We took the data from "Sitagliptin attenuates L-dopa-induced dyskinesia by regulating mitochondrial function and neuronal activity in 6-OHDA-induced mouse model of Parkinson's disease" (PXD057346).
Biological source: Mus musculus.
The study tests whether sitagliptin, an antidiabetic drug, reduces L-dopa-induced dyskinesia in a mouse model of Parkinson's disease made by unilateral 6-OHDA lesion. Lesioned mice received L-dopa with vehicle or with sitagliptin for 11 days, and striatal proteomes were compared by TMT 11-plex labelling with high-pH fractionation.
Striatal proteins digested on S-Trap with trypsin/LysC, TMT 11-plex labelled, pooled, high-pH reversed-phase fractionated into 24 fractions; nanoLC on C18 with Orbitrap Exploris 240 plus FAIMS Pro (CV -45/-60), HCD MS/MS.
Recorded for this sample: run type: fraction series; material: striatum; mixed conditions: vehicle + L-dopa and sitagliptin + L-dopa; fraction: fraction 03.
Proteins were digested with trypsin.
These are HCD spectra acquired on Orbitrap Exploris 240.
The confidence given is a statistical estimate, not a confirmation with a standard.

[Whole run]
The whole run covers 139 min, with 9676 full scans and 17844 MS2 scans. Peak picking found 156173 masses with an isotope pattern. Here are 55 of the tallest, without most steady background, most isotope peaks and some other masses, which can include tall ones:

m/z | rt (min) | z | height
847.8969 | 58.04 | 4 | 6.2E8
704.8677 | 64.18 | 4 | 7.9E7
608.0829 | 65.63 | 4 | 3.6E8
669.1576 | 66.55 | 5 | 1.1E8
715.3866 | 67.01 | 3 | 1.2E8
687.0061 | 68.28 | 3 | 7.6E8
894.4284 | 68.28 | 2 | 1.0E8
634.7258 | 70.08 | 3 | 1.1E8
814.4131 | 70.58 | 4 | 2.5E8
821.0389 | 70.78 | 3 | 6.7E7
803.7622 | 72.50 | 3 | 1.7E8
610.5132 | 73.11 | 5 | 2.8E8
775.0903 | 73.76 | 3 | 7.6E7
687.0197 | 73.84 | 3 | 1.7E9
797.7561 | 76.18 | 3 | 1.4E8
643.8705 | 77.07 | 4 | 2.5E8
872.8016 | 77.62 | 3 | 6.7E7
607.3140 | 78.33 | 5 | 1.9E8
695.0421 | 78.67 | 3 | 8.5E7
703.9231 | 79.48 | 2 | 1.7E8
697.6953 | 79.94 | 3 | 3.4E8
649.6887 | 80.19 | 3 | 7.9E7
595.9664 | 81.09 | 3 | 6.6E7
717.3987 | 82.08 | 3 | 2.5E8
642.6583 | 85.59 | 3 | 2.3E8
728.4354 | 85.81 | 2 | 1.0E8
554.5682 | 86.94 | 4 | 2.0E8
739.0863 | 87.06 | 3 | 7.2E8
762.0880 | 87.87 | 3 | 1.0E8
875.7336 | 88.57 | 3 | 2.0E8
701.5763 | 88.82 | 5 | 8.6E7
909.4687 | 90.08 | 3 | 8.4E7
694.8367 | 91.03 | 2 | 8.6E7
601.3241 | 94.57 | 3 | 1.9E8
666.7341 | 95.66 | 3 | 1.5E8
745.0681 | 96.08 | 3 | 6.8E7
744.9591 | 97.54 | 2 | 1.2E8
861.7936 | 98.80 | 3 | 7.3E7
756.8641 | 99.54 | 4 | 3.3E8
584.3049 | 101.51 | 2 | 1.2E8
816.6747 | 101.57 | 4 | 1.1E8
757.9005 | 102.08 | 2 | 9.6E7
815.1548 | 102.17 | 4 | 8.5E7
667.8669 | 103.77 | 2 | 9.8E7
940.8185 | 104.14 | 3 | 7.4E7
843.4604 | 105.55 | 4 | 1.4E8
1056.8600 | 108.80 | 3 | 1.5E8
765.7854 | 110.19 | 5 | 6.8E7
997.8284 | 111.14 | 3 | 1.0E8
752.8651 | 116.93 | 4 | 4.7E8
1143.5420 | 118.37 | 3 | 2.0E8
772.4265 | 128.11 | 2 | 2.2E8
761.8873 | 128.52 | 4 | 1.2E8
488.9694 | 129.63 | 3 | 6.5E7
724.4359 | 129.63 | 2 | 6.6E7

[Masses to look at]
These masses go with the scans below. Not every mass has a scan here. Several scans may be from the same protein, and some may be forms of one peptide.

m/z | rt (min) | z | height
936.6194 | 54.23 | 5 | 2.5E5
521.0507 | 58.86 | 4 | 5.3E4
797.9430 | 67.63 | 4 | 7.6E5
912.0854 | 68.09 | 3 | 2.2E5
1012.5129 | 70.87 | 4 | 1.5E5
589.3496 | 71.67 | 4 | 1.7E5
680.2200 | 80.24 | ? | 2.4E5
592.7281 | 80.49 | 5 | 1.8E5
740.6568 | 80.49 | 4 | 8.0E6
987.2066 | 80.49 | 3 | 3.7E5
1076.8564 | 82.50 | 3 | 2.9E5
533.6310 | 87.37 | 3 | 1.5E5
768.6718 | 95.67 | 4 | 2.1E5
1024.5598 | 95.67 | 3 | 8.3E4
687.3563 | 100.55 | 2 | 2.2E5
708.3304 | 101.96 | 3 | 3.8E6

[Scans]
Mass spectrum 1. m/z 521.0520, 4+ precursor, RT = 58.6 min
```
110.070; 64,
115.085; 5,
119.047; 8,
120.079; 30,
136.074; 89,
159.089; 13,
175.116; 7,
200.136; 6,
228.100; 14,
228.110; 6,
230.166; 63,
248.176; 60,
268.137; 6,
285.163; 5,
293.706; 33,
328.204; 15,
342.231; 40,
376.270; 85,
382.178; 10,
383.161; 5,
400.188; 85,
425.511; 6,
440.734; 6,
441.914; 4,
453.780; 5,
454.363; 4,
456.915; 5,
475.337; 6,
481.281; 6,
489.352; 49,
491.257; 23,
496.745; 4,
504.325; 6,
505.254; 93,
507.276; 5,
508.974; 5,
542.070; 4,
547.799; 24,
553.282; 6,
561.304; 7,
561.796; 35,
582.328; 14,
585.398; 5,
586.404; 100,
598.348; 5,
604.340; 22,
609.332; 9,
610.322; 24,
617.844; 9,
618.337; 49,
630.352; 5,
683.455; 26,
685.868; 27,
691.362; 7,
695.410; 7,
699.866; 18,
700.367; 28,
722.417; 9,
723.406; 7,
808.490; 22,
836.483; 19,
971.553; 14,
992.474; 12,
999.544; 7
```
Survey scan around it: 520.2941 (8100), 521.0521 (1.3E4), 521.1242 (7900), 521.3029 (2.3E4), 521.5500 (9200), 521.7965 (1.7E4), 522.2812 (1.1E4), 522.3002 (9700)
Matched peaks: 136.07 -> imm(Y), 230.17 -> intact tag, 268.14 -> b2-NH3, 285.16 -> b2, 293.71 -> y3^2, 342.23 -> y4^2, 376.27 -> y1, 382.18 -> b3-H2O, 383.16 -> b3-NH3, 400.19 -> b3, 440.73 -> b7^2, 481.28 -> int(PRLN), 489.35 -> y2, 496.75 -> b8-NH3^2, 505.25 -> b8^2, 553.28 -> b9-NH3^2, 561.80 -> b9^2, 586.40 -> y3, 609.33 -> b10-H2O^2, 610.32 -> int(PRLNE), 618.34 -> b10^2, 683.46 -> y4, 699.87 -> b11^2, 700.37 -> b11^2 13C, 723.41 -> int(PRLNEI), 992.47 -> b8-NH3
Ranking:
  QRDPRLNEILYPPLK(tmt) - very high
Source protein: 1-phosphatidylinositol 4,5-bisphosphate phosphodiesterase beta-1 (Plcb1, Q9Z1B3)

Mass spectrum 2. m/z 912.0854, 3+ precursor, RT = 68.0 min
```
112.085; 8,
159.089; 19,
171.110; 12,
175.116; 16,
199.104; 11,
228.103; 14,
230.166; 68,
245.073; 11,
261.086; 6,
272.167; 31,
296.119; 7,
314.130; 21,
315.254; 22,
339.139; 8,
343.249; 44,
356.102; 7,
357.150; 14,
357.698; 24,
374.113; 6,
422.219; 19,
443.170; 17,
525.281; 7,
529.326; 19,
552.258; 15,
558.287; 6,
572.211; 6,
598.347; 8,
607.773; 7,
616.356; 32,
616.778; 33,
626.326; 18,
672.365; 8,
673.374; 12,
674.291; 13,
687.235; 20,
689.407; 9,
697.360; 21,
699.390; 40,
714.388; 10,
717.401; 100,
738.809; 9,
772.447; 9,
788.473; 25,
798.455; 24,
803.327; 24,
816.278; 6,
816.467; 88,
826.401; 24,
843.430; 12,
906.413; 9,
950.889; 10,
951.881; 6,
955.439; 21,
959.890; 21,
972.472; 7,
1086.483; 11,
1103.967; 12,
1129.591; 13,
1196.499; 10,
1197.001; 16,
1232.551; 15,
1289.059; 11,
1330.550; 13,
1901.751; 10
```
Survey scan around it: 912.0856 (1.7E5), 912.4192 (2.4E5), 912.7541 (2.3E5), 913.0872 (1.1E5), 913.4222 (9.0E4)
Matched peaks: 112.09 -> imm(R-NH3), 159.09 -> imm(W), 171.11 -> int(PT-CO), 175.12 -> y1, 199.10 -> int(PT), 230.17 -> intact tag, 245.07 -> int(DE), 261.09 -> int(EM), 272.17 -> y2, 296.12 -> int(PTD-H2O), 314.13 -> int(PTD), 315.25 -> a1, 343.25 -> b1, 356.10 -> int(DEE-H2O), 357.70 -> y6^2, 374.11 -> int(DEE), 422.22 -> y7^2, 443.17 -> int(PTDE), 525.28 -> y4-NH3, 529.33 -> b2, 552.26 -> y9^2, 572.21 -> int(PTDEE), 598.35 -> b3-H2O, 607.77 -> y10-H2O^2, 616.36 -> b3, 616.78 -> y10^2, 626.33 -> y5-NH3, 674.29 -> y11^2, 687.24 -> int(PTDEED), 689.41 -> a4, 697.36 -> y6-NH3, 699.39 -> b4-H2O, 714.39 -> y6, 717.40 -> b4, 738.81 -> y12^2, 788.47 -> a5, 798.46 -> b5-H2O, 803.33 -> y13^2, 816.47 -> b5, 826.40 -> y7-NH3, 843.43 -> y7, 906.41 -> parent-NH3^3, 950.89 -> y16-H2O^2, 955.44 -> y8-NH3, 959.89 -> y16^2, 972.47 -> y8, 1086.48 -> y9-NH3, 1129.59 -> b8, 1196.50 -> y20^2, 1197.00 -> y20^2 13C, 1232.55 -> y10, 1330.55 -> y11-NH3, 1901.75 -> y16-NH3
Ranking:
  (tmt)-IWSTVPTDEEDEMEEATNRPR - very high
Source protein: Ribosome biogenesis protein WDR12 (Wdr12, Q9JJA4)

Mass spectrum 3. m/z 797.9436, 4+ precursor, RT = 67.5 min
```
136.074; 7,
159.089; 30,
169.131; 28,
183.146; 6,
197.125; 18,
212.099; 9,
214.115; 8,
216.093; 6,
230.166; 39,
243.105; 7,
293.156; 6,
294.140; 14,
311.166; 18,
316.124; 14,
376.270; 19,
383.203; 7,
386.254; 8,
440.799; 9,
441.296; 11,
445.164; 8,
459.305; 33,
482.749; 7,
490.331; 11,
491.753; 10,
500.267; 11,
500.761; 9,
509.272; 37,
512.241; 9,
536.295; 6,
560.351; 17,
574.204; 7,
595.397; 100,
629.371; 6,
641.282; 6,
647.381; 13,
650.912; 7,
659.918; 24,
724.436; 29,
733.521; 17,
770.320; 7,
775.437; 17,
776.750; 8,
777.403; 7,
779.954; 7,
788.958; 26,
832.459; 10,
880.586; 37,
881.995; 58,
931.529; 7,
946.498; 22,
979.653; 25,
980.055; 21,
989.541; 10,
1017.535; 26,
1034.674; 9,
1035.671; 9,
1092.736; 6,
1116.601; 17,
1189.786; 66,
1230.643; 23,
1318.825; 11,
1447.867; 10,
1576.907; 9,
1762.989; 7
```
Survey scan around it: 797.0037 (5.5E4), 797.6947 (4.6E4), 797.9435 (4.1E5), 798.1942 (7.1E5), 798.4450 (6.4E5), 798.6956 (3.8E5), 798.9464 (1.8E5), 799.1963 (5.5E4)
Matched peaks: 159.09 -> imm(W), 169.13 -> int(PV-CO), 197.13 -> int(PV), 212.10 -> int(NP), 214.12 -> int(VN), 216.09 -> int(SQ), 230.17 -> intact tag, 243.11 -> int(GNA), 311.17 -> int(VNP), 316.12 -> int(WE), 376.27 -> y1, 383.20 -> int(PVW), 440.80 -> y3^2, 441.30 -> b2-H2O, 445.16 -> int(WEE), 459.31 -> b2, 490.33 -> y4^2, 500.27 -> b8-H2O^2, 500.76 -> b8-NH3^2, 509.27 -> b8^2, 512.24 -> int(PVWE), 560.35 -> b3, 574.20 -> int(WEEE), 595.40 -> y6^2, 629.37 -> b4-H2O, 641.28 -> int(PVWEE), 647.38 -> b4, 650.91 -> y7-H2O^2, 659.92 -> y7^2, 724.44 -> y8^2, 733.52 -> y2, 770.32 -> int(PVWEEE), 775.44 -> b5, 779.95 -> y9-H2O^2, 788.96 -> y9^2, 832.46 -> b6, 880.59 -> y3, 882.00 -> y10^2, 931.53 -> y11^2, 946.50 -> b7, 979.65 -> y4, 980.06 -> y12^2, 989.54 -> a8, 1017.54 -> b8, 1092.74 -> y5, 1116.60 -> b9, 1189.79 -> y6, 1230.64 -> b10, 1318.83 -> y7, 1447.87 -> y8, 1576.91 -> y9, 1762.99 -> y10
Ranking:
  TK(tmt)TSQGNAVNPVWEEEPIVFK(tmt)K(tmt) - very high
Source protein: 1-phosphatidylinositol 4,5-bisphosphate phosphodiesterase beta-1 (Plcb1, Q9Z1B3)

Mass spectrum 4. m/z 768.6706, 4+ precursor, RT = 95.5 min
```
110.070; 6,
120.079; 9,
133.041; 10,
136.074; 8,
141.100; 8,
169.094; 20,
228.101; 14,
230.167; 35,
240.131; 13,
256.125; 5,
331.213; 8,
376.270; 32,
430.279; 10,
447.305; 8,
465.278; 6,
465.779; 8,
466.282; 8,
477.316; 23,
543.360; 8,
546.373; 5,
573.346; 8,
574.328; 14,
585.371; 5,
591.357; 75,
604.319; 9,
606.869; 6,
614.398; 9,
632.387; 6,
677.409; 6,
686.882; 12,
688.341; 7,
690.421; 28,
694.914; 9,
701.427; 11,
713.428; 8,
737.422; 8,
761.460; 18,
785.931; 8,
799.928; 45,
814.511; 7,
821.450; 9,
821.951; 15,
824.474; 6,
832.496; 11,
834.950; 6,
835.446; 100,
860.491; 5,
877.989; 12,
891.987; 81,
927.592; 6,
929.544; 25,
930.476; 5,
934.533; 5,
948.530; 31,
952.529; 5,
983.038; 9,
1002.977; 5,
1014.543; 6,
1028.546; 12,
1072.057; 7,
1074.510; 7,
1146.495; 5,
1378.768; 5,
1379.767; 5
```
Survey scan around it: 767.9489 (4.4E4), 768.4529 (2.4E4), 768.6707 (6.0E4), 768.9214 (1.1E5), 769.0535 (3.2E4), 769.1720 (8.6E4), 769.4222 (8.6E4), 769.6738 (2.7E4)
Matched peaks: 133.04 -> imm(C(cam)), 141.10 -> int(PA-CO), 169.09 -> int(PA), 230.17 -> intact tag, 240.13 -> int(PAA), 256.13 -> int(SPA), 331.21 -> b1, 376.27 -> y1, 430.28 -> b2, 465.28 -> y7^2, 477.32 -> y2, 543.36 -> b3, 573.35 -> y3-H2O, 574.33 -> y3-NH3, 591.36 -> y3, 606.87 -> b9^2, 614.40 -> b4, 686.88 -> b10^2, 690.42 -> y4, 701.43 -> b5, 761.46 -> y5, 799.93 -> b12^2, 814.51 -> b6, 832.50 -> y6, 835.45 -> b13^2, 891.99 -> b14^2, 927.59 -> b7, 929.54 -> y7, 930.48 -> y15^2, 948.53 -> b15^2, 1028.55 -> b16^2, 1072.06 -> b17^2
Ranking:
  (tmt)-TVIASILERC(cam)PEAIIC(cam)SPAAVNTK(tmt) - very high
Source protein: Transcription termination factor 2, mitochondrial (Mterf2, Q8BKY8)

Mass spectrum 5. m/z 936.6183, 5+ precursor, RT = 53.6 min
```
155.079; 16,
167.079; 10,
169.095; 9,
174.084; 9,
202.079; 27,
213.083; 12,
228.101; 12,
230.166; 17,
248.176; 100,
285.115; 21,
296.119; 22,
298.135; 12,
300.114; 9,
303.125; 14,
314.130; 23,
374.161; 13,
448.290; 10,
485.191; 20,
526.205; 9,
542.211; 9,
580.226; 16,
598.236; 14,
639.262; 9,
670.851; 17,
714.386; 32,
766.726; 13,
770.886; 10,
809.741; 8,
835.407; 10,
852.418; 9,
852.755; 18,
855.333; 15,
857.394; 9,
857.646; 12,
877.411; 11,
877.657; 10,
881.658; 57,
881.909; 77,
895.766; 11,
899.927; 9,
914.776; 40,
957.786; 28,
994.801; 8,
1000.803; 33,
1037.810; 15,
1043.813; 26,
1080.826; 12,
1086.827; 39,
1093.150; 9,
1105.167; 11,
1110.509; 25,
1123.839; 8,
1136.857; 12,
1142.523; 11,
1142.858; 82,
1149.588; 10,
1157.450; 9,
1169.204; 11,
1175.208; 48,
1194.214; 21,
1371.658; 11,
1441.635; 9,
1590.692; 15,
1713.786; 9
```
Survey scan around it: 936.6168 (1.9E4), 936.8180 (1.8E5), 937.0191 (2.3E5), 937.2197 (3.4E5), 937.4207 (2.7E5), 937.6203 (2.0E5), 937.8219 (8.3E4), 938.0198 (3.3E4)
Matched peaks: none
Ranking: no reliable match

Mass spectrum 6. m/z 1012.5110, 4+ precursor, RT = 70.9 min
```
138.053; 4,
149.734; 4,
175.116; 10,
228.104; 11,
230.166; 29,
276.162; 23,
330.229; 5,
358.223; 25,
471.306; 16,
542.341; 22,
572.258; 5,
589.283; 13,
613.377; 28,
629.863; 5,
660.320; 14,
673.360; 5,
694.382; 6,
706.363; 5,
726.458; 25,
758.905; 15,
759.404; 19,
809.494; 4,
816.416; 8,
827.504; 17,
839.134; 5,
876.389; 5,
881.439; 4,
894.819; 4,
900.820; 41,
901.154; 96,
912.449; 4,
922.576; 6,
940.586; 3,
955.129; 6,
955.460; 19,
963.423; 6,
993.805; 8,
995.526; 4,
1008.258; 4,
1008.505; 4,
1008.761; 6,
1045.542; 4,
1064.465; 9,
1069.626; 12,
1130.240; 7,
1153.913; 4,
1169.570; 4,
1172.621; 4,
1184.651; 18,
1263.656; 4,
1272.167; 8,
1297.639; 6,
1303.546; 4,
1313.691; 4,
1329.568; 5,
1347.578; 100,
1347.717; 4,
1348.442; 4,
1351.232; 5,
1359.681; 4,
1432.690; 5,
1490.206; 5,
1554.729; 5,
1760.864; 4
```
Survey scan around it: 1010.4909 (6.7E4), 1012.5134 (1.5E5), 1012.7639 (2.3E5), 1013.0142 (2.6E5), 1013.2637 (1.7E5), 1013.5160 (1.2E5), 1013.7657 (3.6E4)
Matched peaks: 175.12 -> y1, 230.17 -> intact tag, 276.16 -> y2, 330.23 -> a1, 358.22 -> b1, 471.31 -> b2, 542.34 -> b3, 572.26 -> y5-NH3, 589.28 -> y5, 613.38 -> b4, 660.32 -> y6, 673.36 -> int(K(tmt)EAD), 726.46 -> b5, 809.49 -> b6-H2O, 827.50 -> b6, 876.39 -> y8, 900.82 -> b18^3, 901.15 -> b18^3 13C, 922.58 -> b7-H2O, 940.59 -> b7, 955.13 -> y22^3, 955.46 -> y22^3 13C, 963.42 -> y9, 1008.26 -> parent-NH3^4, 1008.51 -> parent-NH3^4 13C, 1008.76 -> parent-NH3^4 13C2, 1064.47 -> y10, 1069.63 -> b8, 1184.65 -> b9, 1313.69 -> b10, 1329.57 -> y13-H2O, 1347.58 -> y13
Ranking:
  (tmt)-QLAALTLEDEEEVK(tmt)K(tmt)EADPGETSSEAPSETR - very high
Source protein: 1-phosphatidylinositol 4,5-bisphosphate phosphodiesterase beta-1 (Plcb1, Q9Z1B3)

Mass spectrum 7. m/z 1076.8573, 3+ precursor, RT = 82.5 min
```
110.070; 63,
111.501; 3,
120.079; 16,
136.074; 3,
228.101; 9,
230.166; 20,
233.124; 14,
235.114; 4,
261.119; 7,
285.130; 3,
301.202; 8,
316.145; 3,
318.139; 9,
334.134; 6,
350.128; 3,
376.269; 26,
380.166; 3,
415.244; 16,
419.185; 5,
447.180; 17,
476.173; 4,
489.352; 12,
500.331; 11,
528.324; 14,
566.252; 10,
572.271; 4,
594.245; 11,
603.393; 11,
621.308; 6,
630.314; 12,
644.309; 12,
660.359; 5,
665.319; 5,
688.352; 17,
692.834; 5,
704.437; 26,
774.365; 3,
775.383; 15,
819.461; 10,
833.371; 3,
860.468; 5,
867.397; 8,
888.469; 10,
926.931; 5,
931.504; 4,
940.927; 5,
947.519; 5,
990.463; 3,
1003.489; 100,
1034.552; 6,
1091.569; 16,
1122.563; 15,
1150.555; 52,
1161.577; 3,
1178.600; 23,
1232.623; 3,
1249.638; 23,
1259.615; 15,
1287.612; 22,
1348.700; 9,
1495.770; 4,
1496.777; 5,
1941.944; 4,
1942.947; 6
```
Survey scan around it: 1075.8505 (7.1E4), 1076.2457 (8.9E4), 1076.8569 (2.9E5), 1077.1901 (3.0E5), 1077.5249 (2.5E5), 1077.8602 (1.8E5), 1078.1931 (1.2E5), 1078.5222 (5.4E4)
Matched peaks: 110.07 -> imm(H), 120.08 -> imm(F), 136.07 -> imm(Y), 230.17 -> intact tag, 233.12 -> int(PY-CO), 235.11 -> int(HP), 261.12 -> int(PY), 285.13 -> int(FH), 301.20 -> b1, 316.15 -> int(SLD), 318.14 -> int(PYG), 334.13 -> int(GEF), 350.13 -> int(YGE), 376.27 -> y1, 415.24 -> b2, 447.18 -> int(PYGE), 476.17 -> int(C(cam)SLD), 489.35 -> y2, 500.33 -> a3, 528.32 -> b3, 594.25 -> int(PYGEF), 603.39 -> y3, 644.31 -> b9^2, 660.36 -> a4, 688.35 -> b4, 692.83 -> b10^2, 704.44 -> y4, 774.37 -> b11^2, 775.38 -> b5, 819.46 -> y5, 860.47 -> a6, 867.40 -> b13^2, 888.47 -> b6, 940.93 -> b14^2, 947.52 -> y6, 990.46 -> b15^2, 1003.49 -> b7, 1034.55 -> y7, 1091.57 -> y8, 1122.56 -> a8, 1150.56 -> b8, 1161.58 -> y9-NH3, 1178.60 -> y9, 1249.64 -> y10, 1259.62 -> a9, 1287.61 -> b9, 1348.70 -> y11, 1495.77 -> y12, 1496.78 -> y12 13C, 1941.94 -> y16, 1942.95 -> y16 13C
Ranking:
  (tmt)-ANIC(cam)SLDFHPYGEFVASGSQDTNIK(tmt) - very high
Source protein: Katanin p80 WD40 repeat-containing subunit B1 (Katnb1, Q8BG40)

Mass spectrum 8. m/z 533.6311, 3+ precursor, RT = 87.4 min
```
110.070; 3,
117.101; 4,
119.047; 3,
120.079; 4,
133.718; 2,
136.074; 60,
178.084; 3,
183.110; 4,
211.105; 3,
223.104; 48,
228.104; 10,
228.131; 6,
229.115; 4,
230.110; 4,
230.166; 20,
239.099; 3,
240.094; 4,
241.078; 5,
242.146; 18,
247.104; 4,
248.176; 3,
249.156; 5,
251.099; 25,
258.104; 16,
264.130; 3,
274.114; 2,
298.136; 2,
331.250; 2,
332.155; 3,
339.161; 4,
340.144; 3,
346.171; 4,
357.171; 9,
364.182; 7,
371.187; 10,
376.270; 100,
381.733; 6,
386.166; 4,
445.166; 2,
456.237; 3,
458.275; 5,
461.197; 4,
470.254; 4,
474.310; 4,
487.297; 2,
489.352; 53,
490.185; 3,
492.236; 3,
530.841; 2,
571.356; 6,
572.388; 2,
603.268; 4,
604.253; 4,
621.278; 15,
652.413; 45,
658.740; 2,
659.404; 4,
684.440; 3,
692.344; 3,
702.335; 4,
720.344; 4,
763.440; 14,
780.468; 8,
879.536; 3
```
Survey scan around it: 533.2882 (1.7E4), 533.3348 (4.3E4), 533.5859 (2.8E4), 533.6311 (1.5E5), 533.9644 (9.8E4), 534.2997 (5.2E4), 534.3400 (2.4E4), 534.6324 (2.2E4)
Matched peaks: 136.07 -> imm(Y), 211.11 -> int(EV-H2O), 223.10 -> a2, 228.13 -> int(VQ), 229.12 -> int(EV), 230.11 -> int(QE-CO), 230.17 -> intact tag, 240.09 -> int(QE-H2O), 242.15 -> int(IQ), 251.10 -> b2, 258.10 -> int(QE), 339.16 -> int(QEV-H2O), 346.17 -> b3-H2O, 357.17 -> int(QEV), 364.18 -> b3, 371.19 -> int(IQE), 376.27 -> y1, 456.24 -> int(QEVV), 470.25 -> int(IQEV), 489.35 -> y2, 492.24 -> b4, 603.27 -> b5-H2O, 604.25 -> b5-NH3, 621.28 -> b5, 652.41 -> y3, 702.34 -> b6-H2O, 720.34 -> b6, 763.44 -> y4-NH3, 780.47 -> y4, 879.54 -> y5
Ranking:
  SYIQEVVQYIK(tmt) - very high
Source protein: 1-phosphatidylinositol 4,5-bisphosphate phosphodiesterase beta-1 (Plcb1, Q9Z1B3)

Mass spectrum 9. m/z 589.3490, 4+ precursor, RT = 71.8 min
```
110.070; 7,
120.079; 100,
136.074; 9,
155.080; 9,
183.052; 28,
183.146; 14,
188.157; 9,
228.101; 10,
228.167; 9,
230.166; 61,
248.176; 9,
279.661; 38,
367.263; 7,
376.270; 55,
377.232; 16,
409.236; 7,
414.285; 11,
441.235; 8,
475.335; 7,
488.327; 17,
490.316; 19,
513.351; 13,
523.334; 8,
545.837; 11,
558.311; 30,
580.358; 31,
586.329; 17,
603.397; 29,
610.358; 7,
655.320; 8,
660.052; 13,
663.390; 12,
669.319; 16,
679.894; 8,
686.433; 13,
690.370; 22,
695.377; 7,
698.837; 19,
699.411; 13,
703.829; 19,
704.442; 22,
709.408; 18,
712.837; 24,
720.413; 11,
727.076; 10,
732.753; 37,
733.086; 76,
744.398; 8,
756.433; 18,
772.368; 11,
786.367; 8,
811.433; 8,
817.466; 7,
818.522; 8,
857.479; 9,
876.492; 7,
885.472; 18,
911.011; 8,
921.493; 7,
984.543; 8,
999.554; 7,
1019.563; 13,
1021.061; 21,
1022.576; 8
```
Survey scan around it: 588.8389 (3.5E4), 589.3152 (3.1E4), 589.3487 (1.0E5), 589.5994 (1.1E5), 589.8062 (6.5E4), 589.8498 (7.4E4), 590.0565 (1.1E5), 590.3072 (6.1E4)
Matched peaks: 120.08 -> imm(F), 230.17 -> intact tag, 367.26 -> y2^2, 376.27 -> y1, 377.23 -> b1, 488.33 -> y4^2, 490.32 -> b2, 545.84 -> y5^2, 603.40 -> b3, 610.36 -> y6^2, 660.05 -> y12^3, 679.89 -> y7-NH3^2, 686.43 -> b4-H2O, 690.37 -> b9^2, 704.44 -> b4, 811.43 -> b11^2, 876.49 -> y10^2
Ranking:
  (tmt)-FLLTFQREDLEK(tmt)K(tmt) - very high
Source protein: Adenylate cyclase type 6 (Adcy6, Q01341)

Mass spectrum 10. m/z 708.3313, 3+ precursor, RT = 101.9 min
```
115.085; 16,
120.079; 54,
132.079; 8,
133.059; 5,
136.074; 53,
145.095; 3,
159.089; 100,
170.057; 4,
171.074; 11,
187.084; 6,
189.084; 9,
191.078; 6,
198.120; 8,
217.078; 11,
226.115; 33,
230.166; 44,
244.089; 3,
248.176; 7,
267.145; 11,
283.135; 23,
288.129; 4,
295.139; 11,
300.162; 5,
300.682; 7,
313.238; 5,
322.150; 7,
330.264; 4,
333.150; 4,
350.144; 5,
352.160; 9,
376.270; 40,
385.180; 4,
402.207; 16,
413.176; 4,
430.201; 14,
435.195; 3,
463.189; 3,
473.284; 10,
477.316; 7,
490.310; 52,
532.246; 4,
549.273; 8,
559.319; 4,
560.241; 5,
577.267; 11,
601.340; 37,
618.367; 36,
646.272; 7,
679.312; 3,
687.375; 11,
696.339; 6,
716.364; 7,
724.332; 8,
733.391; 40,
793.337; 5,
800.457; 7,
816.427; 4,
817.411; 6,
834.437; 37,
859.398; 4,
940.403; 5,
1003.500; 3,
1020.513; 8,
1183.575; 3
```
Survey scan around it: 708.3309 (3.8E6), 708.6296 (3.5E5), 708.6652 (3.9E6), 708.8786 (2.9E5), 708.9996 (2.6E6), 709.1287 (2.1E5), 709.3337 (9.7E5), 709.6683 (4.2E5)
Matched peaks: 120.08 -> imm(F), 136.07 -> imm(Y), 159.09 -> imm(W), 189.08 -> a2, 198.12 -> int(PQ-CO), 217.08 -> b2, 226.12 -> int(PQ), 230.17 -> intact tag, 244.09 -> int(DQ), 267.15 -> int(FF-CO), 283.14 -> int(PQG), 288.13 -> int(WT), 295.14 -> int(FF), 322.15 -> int(YW-CO), 333.15 -> int(QGF), 350.14 -> int(YW), 352.16 -> int(GFF), 376.27 -> y1, 430.20 -> int(PQGF), 473.28 -> y2-NH3, 490.31 -> y2, 577.27 -> int(PQGFF), 601.34 -> y3-NH3, 618.37 -> y3, 646.27 -> b6, 716.36 -> y4-NH3, 724.33 -> int(PQGFFF), 733.39 -> y4, 793.34 -> b7, 816.43 -> y5-H2O, 817.41 -> y5-NH3, 834.44 -> y5, 940.40 -> b8, 1020.51 -> y6, 1183.58 -> y7
Ranking:
  TDPQGFFFYWTDQNK(tmt) - very high
Source protein: 1-phosphatidylinositol 4,5-bisphosphate phosphodiesterase beta-1 (Plcb1, Q9Z1B3)

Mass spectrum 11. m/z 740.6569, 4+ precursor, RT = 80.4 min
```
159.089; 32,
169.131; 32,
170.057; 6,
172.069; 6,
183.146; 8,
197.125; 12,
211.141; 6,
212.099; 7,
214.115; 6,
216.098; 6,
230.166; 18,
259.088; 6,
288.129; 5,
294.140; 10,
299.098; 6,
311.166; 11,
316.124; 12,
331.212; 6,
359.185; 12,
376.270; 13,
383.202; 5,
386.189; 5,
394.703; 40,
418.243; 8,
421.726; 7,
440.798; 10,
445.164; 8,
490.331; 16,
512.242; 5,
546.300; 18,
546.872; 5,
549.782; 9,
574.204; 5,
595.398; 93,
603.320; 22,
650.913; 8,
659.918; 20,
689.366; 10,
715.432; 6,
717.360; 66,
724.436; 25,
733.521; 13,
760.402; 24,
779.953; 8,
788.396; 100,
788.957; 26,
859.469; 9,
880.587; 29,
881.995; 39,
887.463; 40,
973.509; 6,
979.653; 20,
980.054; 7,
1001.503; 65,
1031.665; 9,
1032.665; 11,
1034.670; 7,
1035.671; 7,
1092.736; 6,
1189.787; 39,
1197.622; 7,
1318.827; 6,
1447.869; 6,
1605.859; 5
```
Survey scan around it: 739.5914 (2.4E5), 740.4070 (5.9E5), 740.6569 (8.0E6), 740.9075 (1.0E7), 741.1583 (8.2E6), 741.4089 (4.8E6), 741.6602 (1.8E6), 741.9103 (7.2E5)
Against scan 3, the neutral mass is about 229.15 Da lighter. Shared peaks include scan 3's y6^2, y7, y7^2, y8, y8^2, y9^2, y10^2 and y12^2. Moved by the same mass: that scan's b3 to 331.21 (b1 here), b4 to 418.24 (b2 here), b5 to 546.30 (b3 here), b6 to 603.32 (b4 here), b7 to 717.36 (b5 here).
Matched peaks: 159.09 -> imm(W), 169.13 -> int(PV-CO), 172.07 -> int(GN), 183.15 -> int(PI-CO), 197.13 -> int(PV), 211.14 -> int(PI), 212.10 -> int(NP), 214.12 -> int(VN), 230.17 -> intact tag, 259.09 -> int(EE), 288.13 -> int(WE-CO), 311.17 -> int(VNP), 316.12 -> int(WE), 331.21 -> b1, 376.27 -> y1, 383.20 -> int(PVW), 418.24 -> b2, 440.80 -> y3^2, 445.16 -> int(WEE), 490.33 -> y4^2, 512.24 -> int(PVWE), 546.30 -> b3, 546.87 -> y5^2, 574.20 -> int(WEEE), 595.40 -> y6^2, 603.32 -> b4, 650.91 -> y7-H2O^2, 659.92 -> y7^2, 689.37 -> a5, 715.43 -> y8-H2O^2, 717.36 -> b5, 724.44 -> y8^2, 733.52 -> y2, 760.40 -> a6, 779.95 -> y9-H2O^2, 788.40 -> b6, 788.96 -> y9^2, 859.47 -> a7, 880.59 -> y3, 882.00 -> y10^2, 887.46 -> b7, 973.51 -> a8, 979.65 -> y4, 980.05 -> y12^2, 1001.50 -> b8, 1092.74 -> y5, 1189.79 -> y6, 1197.62 -> b10, 1318.83 -> y7, 1447.87 -> y8
Ranking:
  (tmt)-TSQGNAVNPVWEEEPIVFK(tmt)K(tmt) - very high
Source protein: 1-phosphatidylinositol 4,5-bisphosphate phosphodiesterase beta-1 (Plcb1, Q9Z1B3)

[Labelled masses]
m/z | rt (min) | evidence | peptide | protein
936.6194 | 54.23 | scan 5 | unassigned | -
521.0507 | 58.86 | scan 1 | QRDPRLNEILYPPLK(tmt) | Plcb1
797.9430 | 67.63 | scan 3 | TK(tmt)TSQGNAVNPVWEEEPIVFK(tmt)K(tmt) | Plcb1
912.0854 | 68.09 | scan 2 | (tmt)-IWSTVPTDEEDEMEEATNRPR | Wdr12
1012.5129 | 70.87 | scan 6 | (tmt)-QLAALTLEDEEEVK(tmt)K(tmt)EADPGETSSEAPSETR | Plcb1
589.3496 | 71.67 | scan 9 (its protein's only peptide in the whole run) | (tmt)-FLLTFQREDLEK(tmt)K(tmt) | Adcy6 (rests on one peptide)
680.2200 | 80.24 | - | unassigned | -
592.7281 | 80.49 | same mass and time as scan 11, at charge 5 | (tmt)-TSQGNAVNPVWEEEPIVFK(tmt)K(tmt) | Plcb1
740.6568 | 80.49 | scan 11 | (tmt)-TSQGNAVNPVWEEEPIVFK(tmt)K(tmt) | Plcb1
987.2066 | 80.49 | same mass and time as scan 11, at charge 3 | (tmt)-TSQGNAVNPVWEEEPIVFK(tmt)K(tmt) | Plcb1
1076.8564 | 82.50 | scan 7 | (tmt)-ANIC(cam)SLDFHPYGEFVASGSQDTNIK(tmt) | Katnb1
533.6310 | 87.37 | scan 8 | SYIQEVVQYIK(tmt) | Plcb1
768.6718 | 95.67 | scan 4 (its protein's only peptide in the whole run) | (tmt)-TVIASILERC(cam)PEAIIC(cam)SPAAVNTK(tmt) | Mterf2 (rests on one peptide)
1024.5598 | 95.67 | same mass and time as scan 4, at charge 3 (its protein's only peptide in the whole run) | (tmt)-TVIASILERC(cam)PEAIIC(cam)SPAAVNTK(tmt) | Mterf2 (rests on one peptide)
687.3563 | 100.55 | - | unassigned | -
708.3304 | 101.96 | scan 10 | TDPQGFFFYWTDQNK(tmt) | Plcb1

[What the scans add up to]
- Scans 1, 3, 6, 8, 10 and 11: 6 peptides of 1-phosphatidylinositol 4,5-bisphosphate phosphodiesterase beta-1 (Plcb1, Q9Z1B3). These scans cover residues 45-59, 253-267, 715-736, 826-856 and 1101-1111 of its 1216 residues.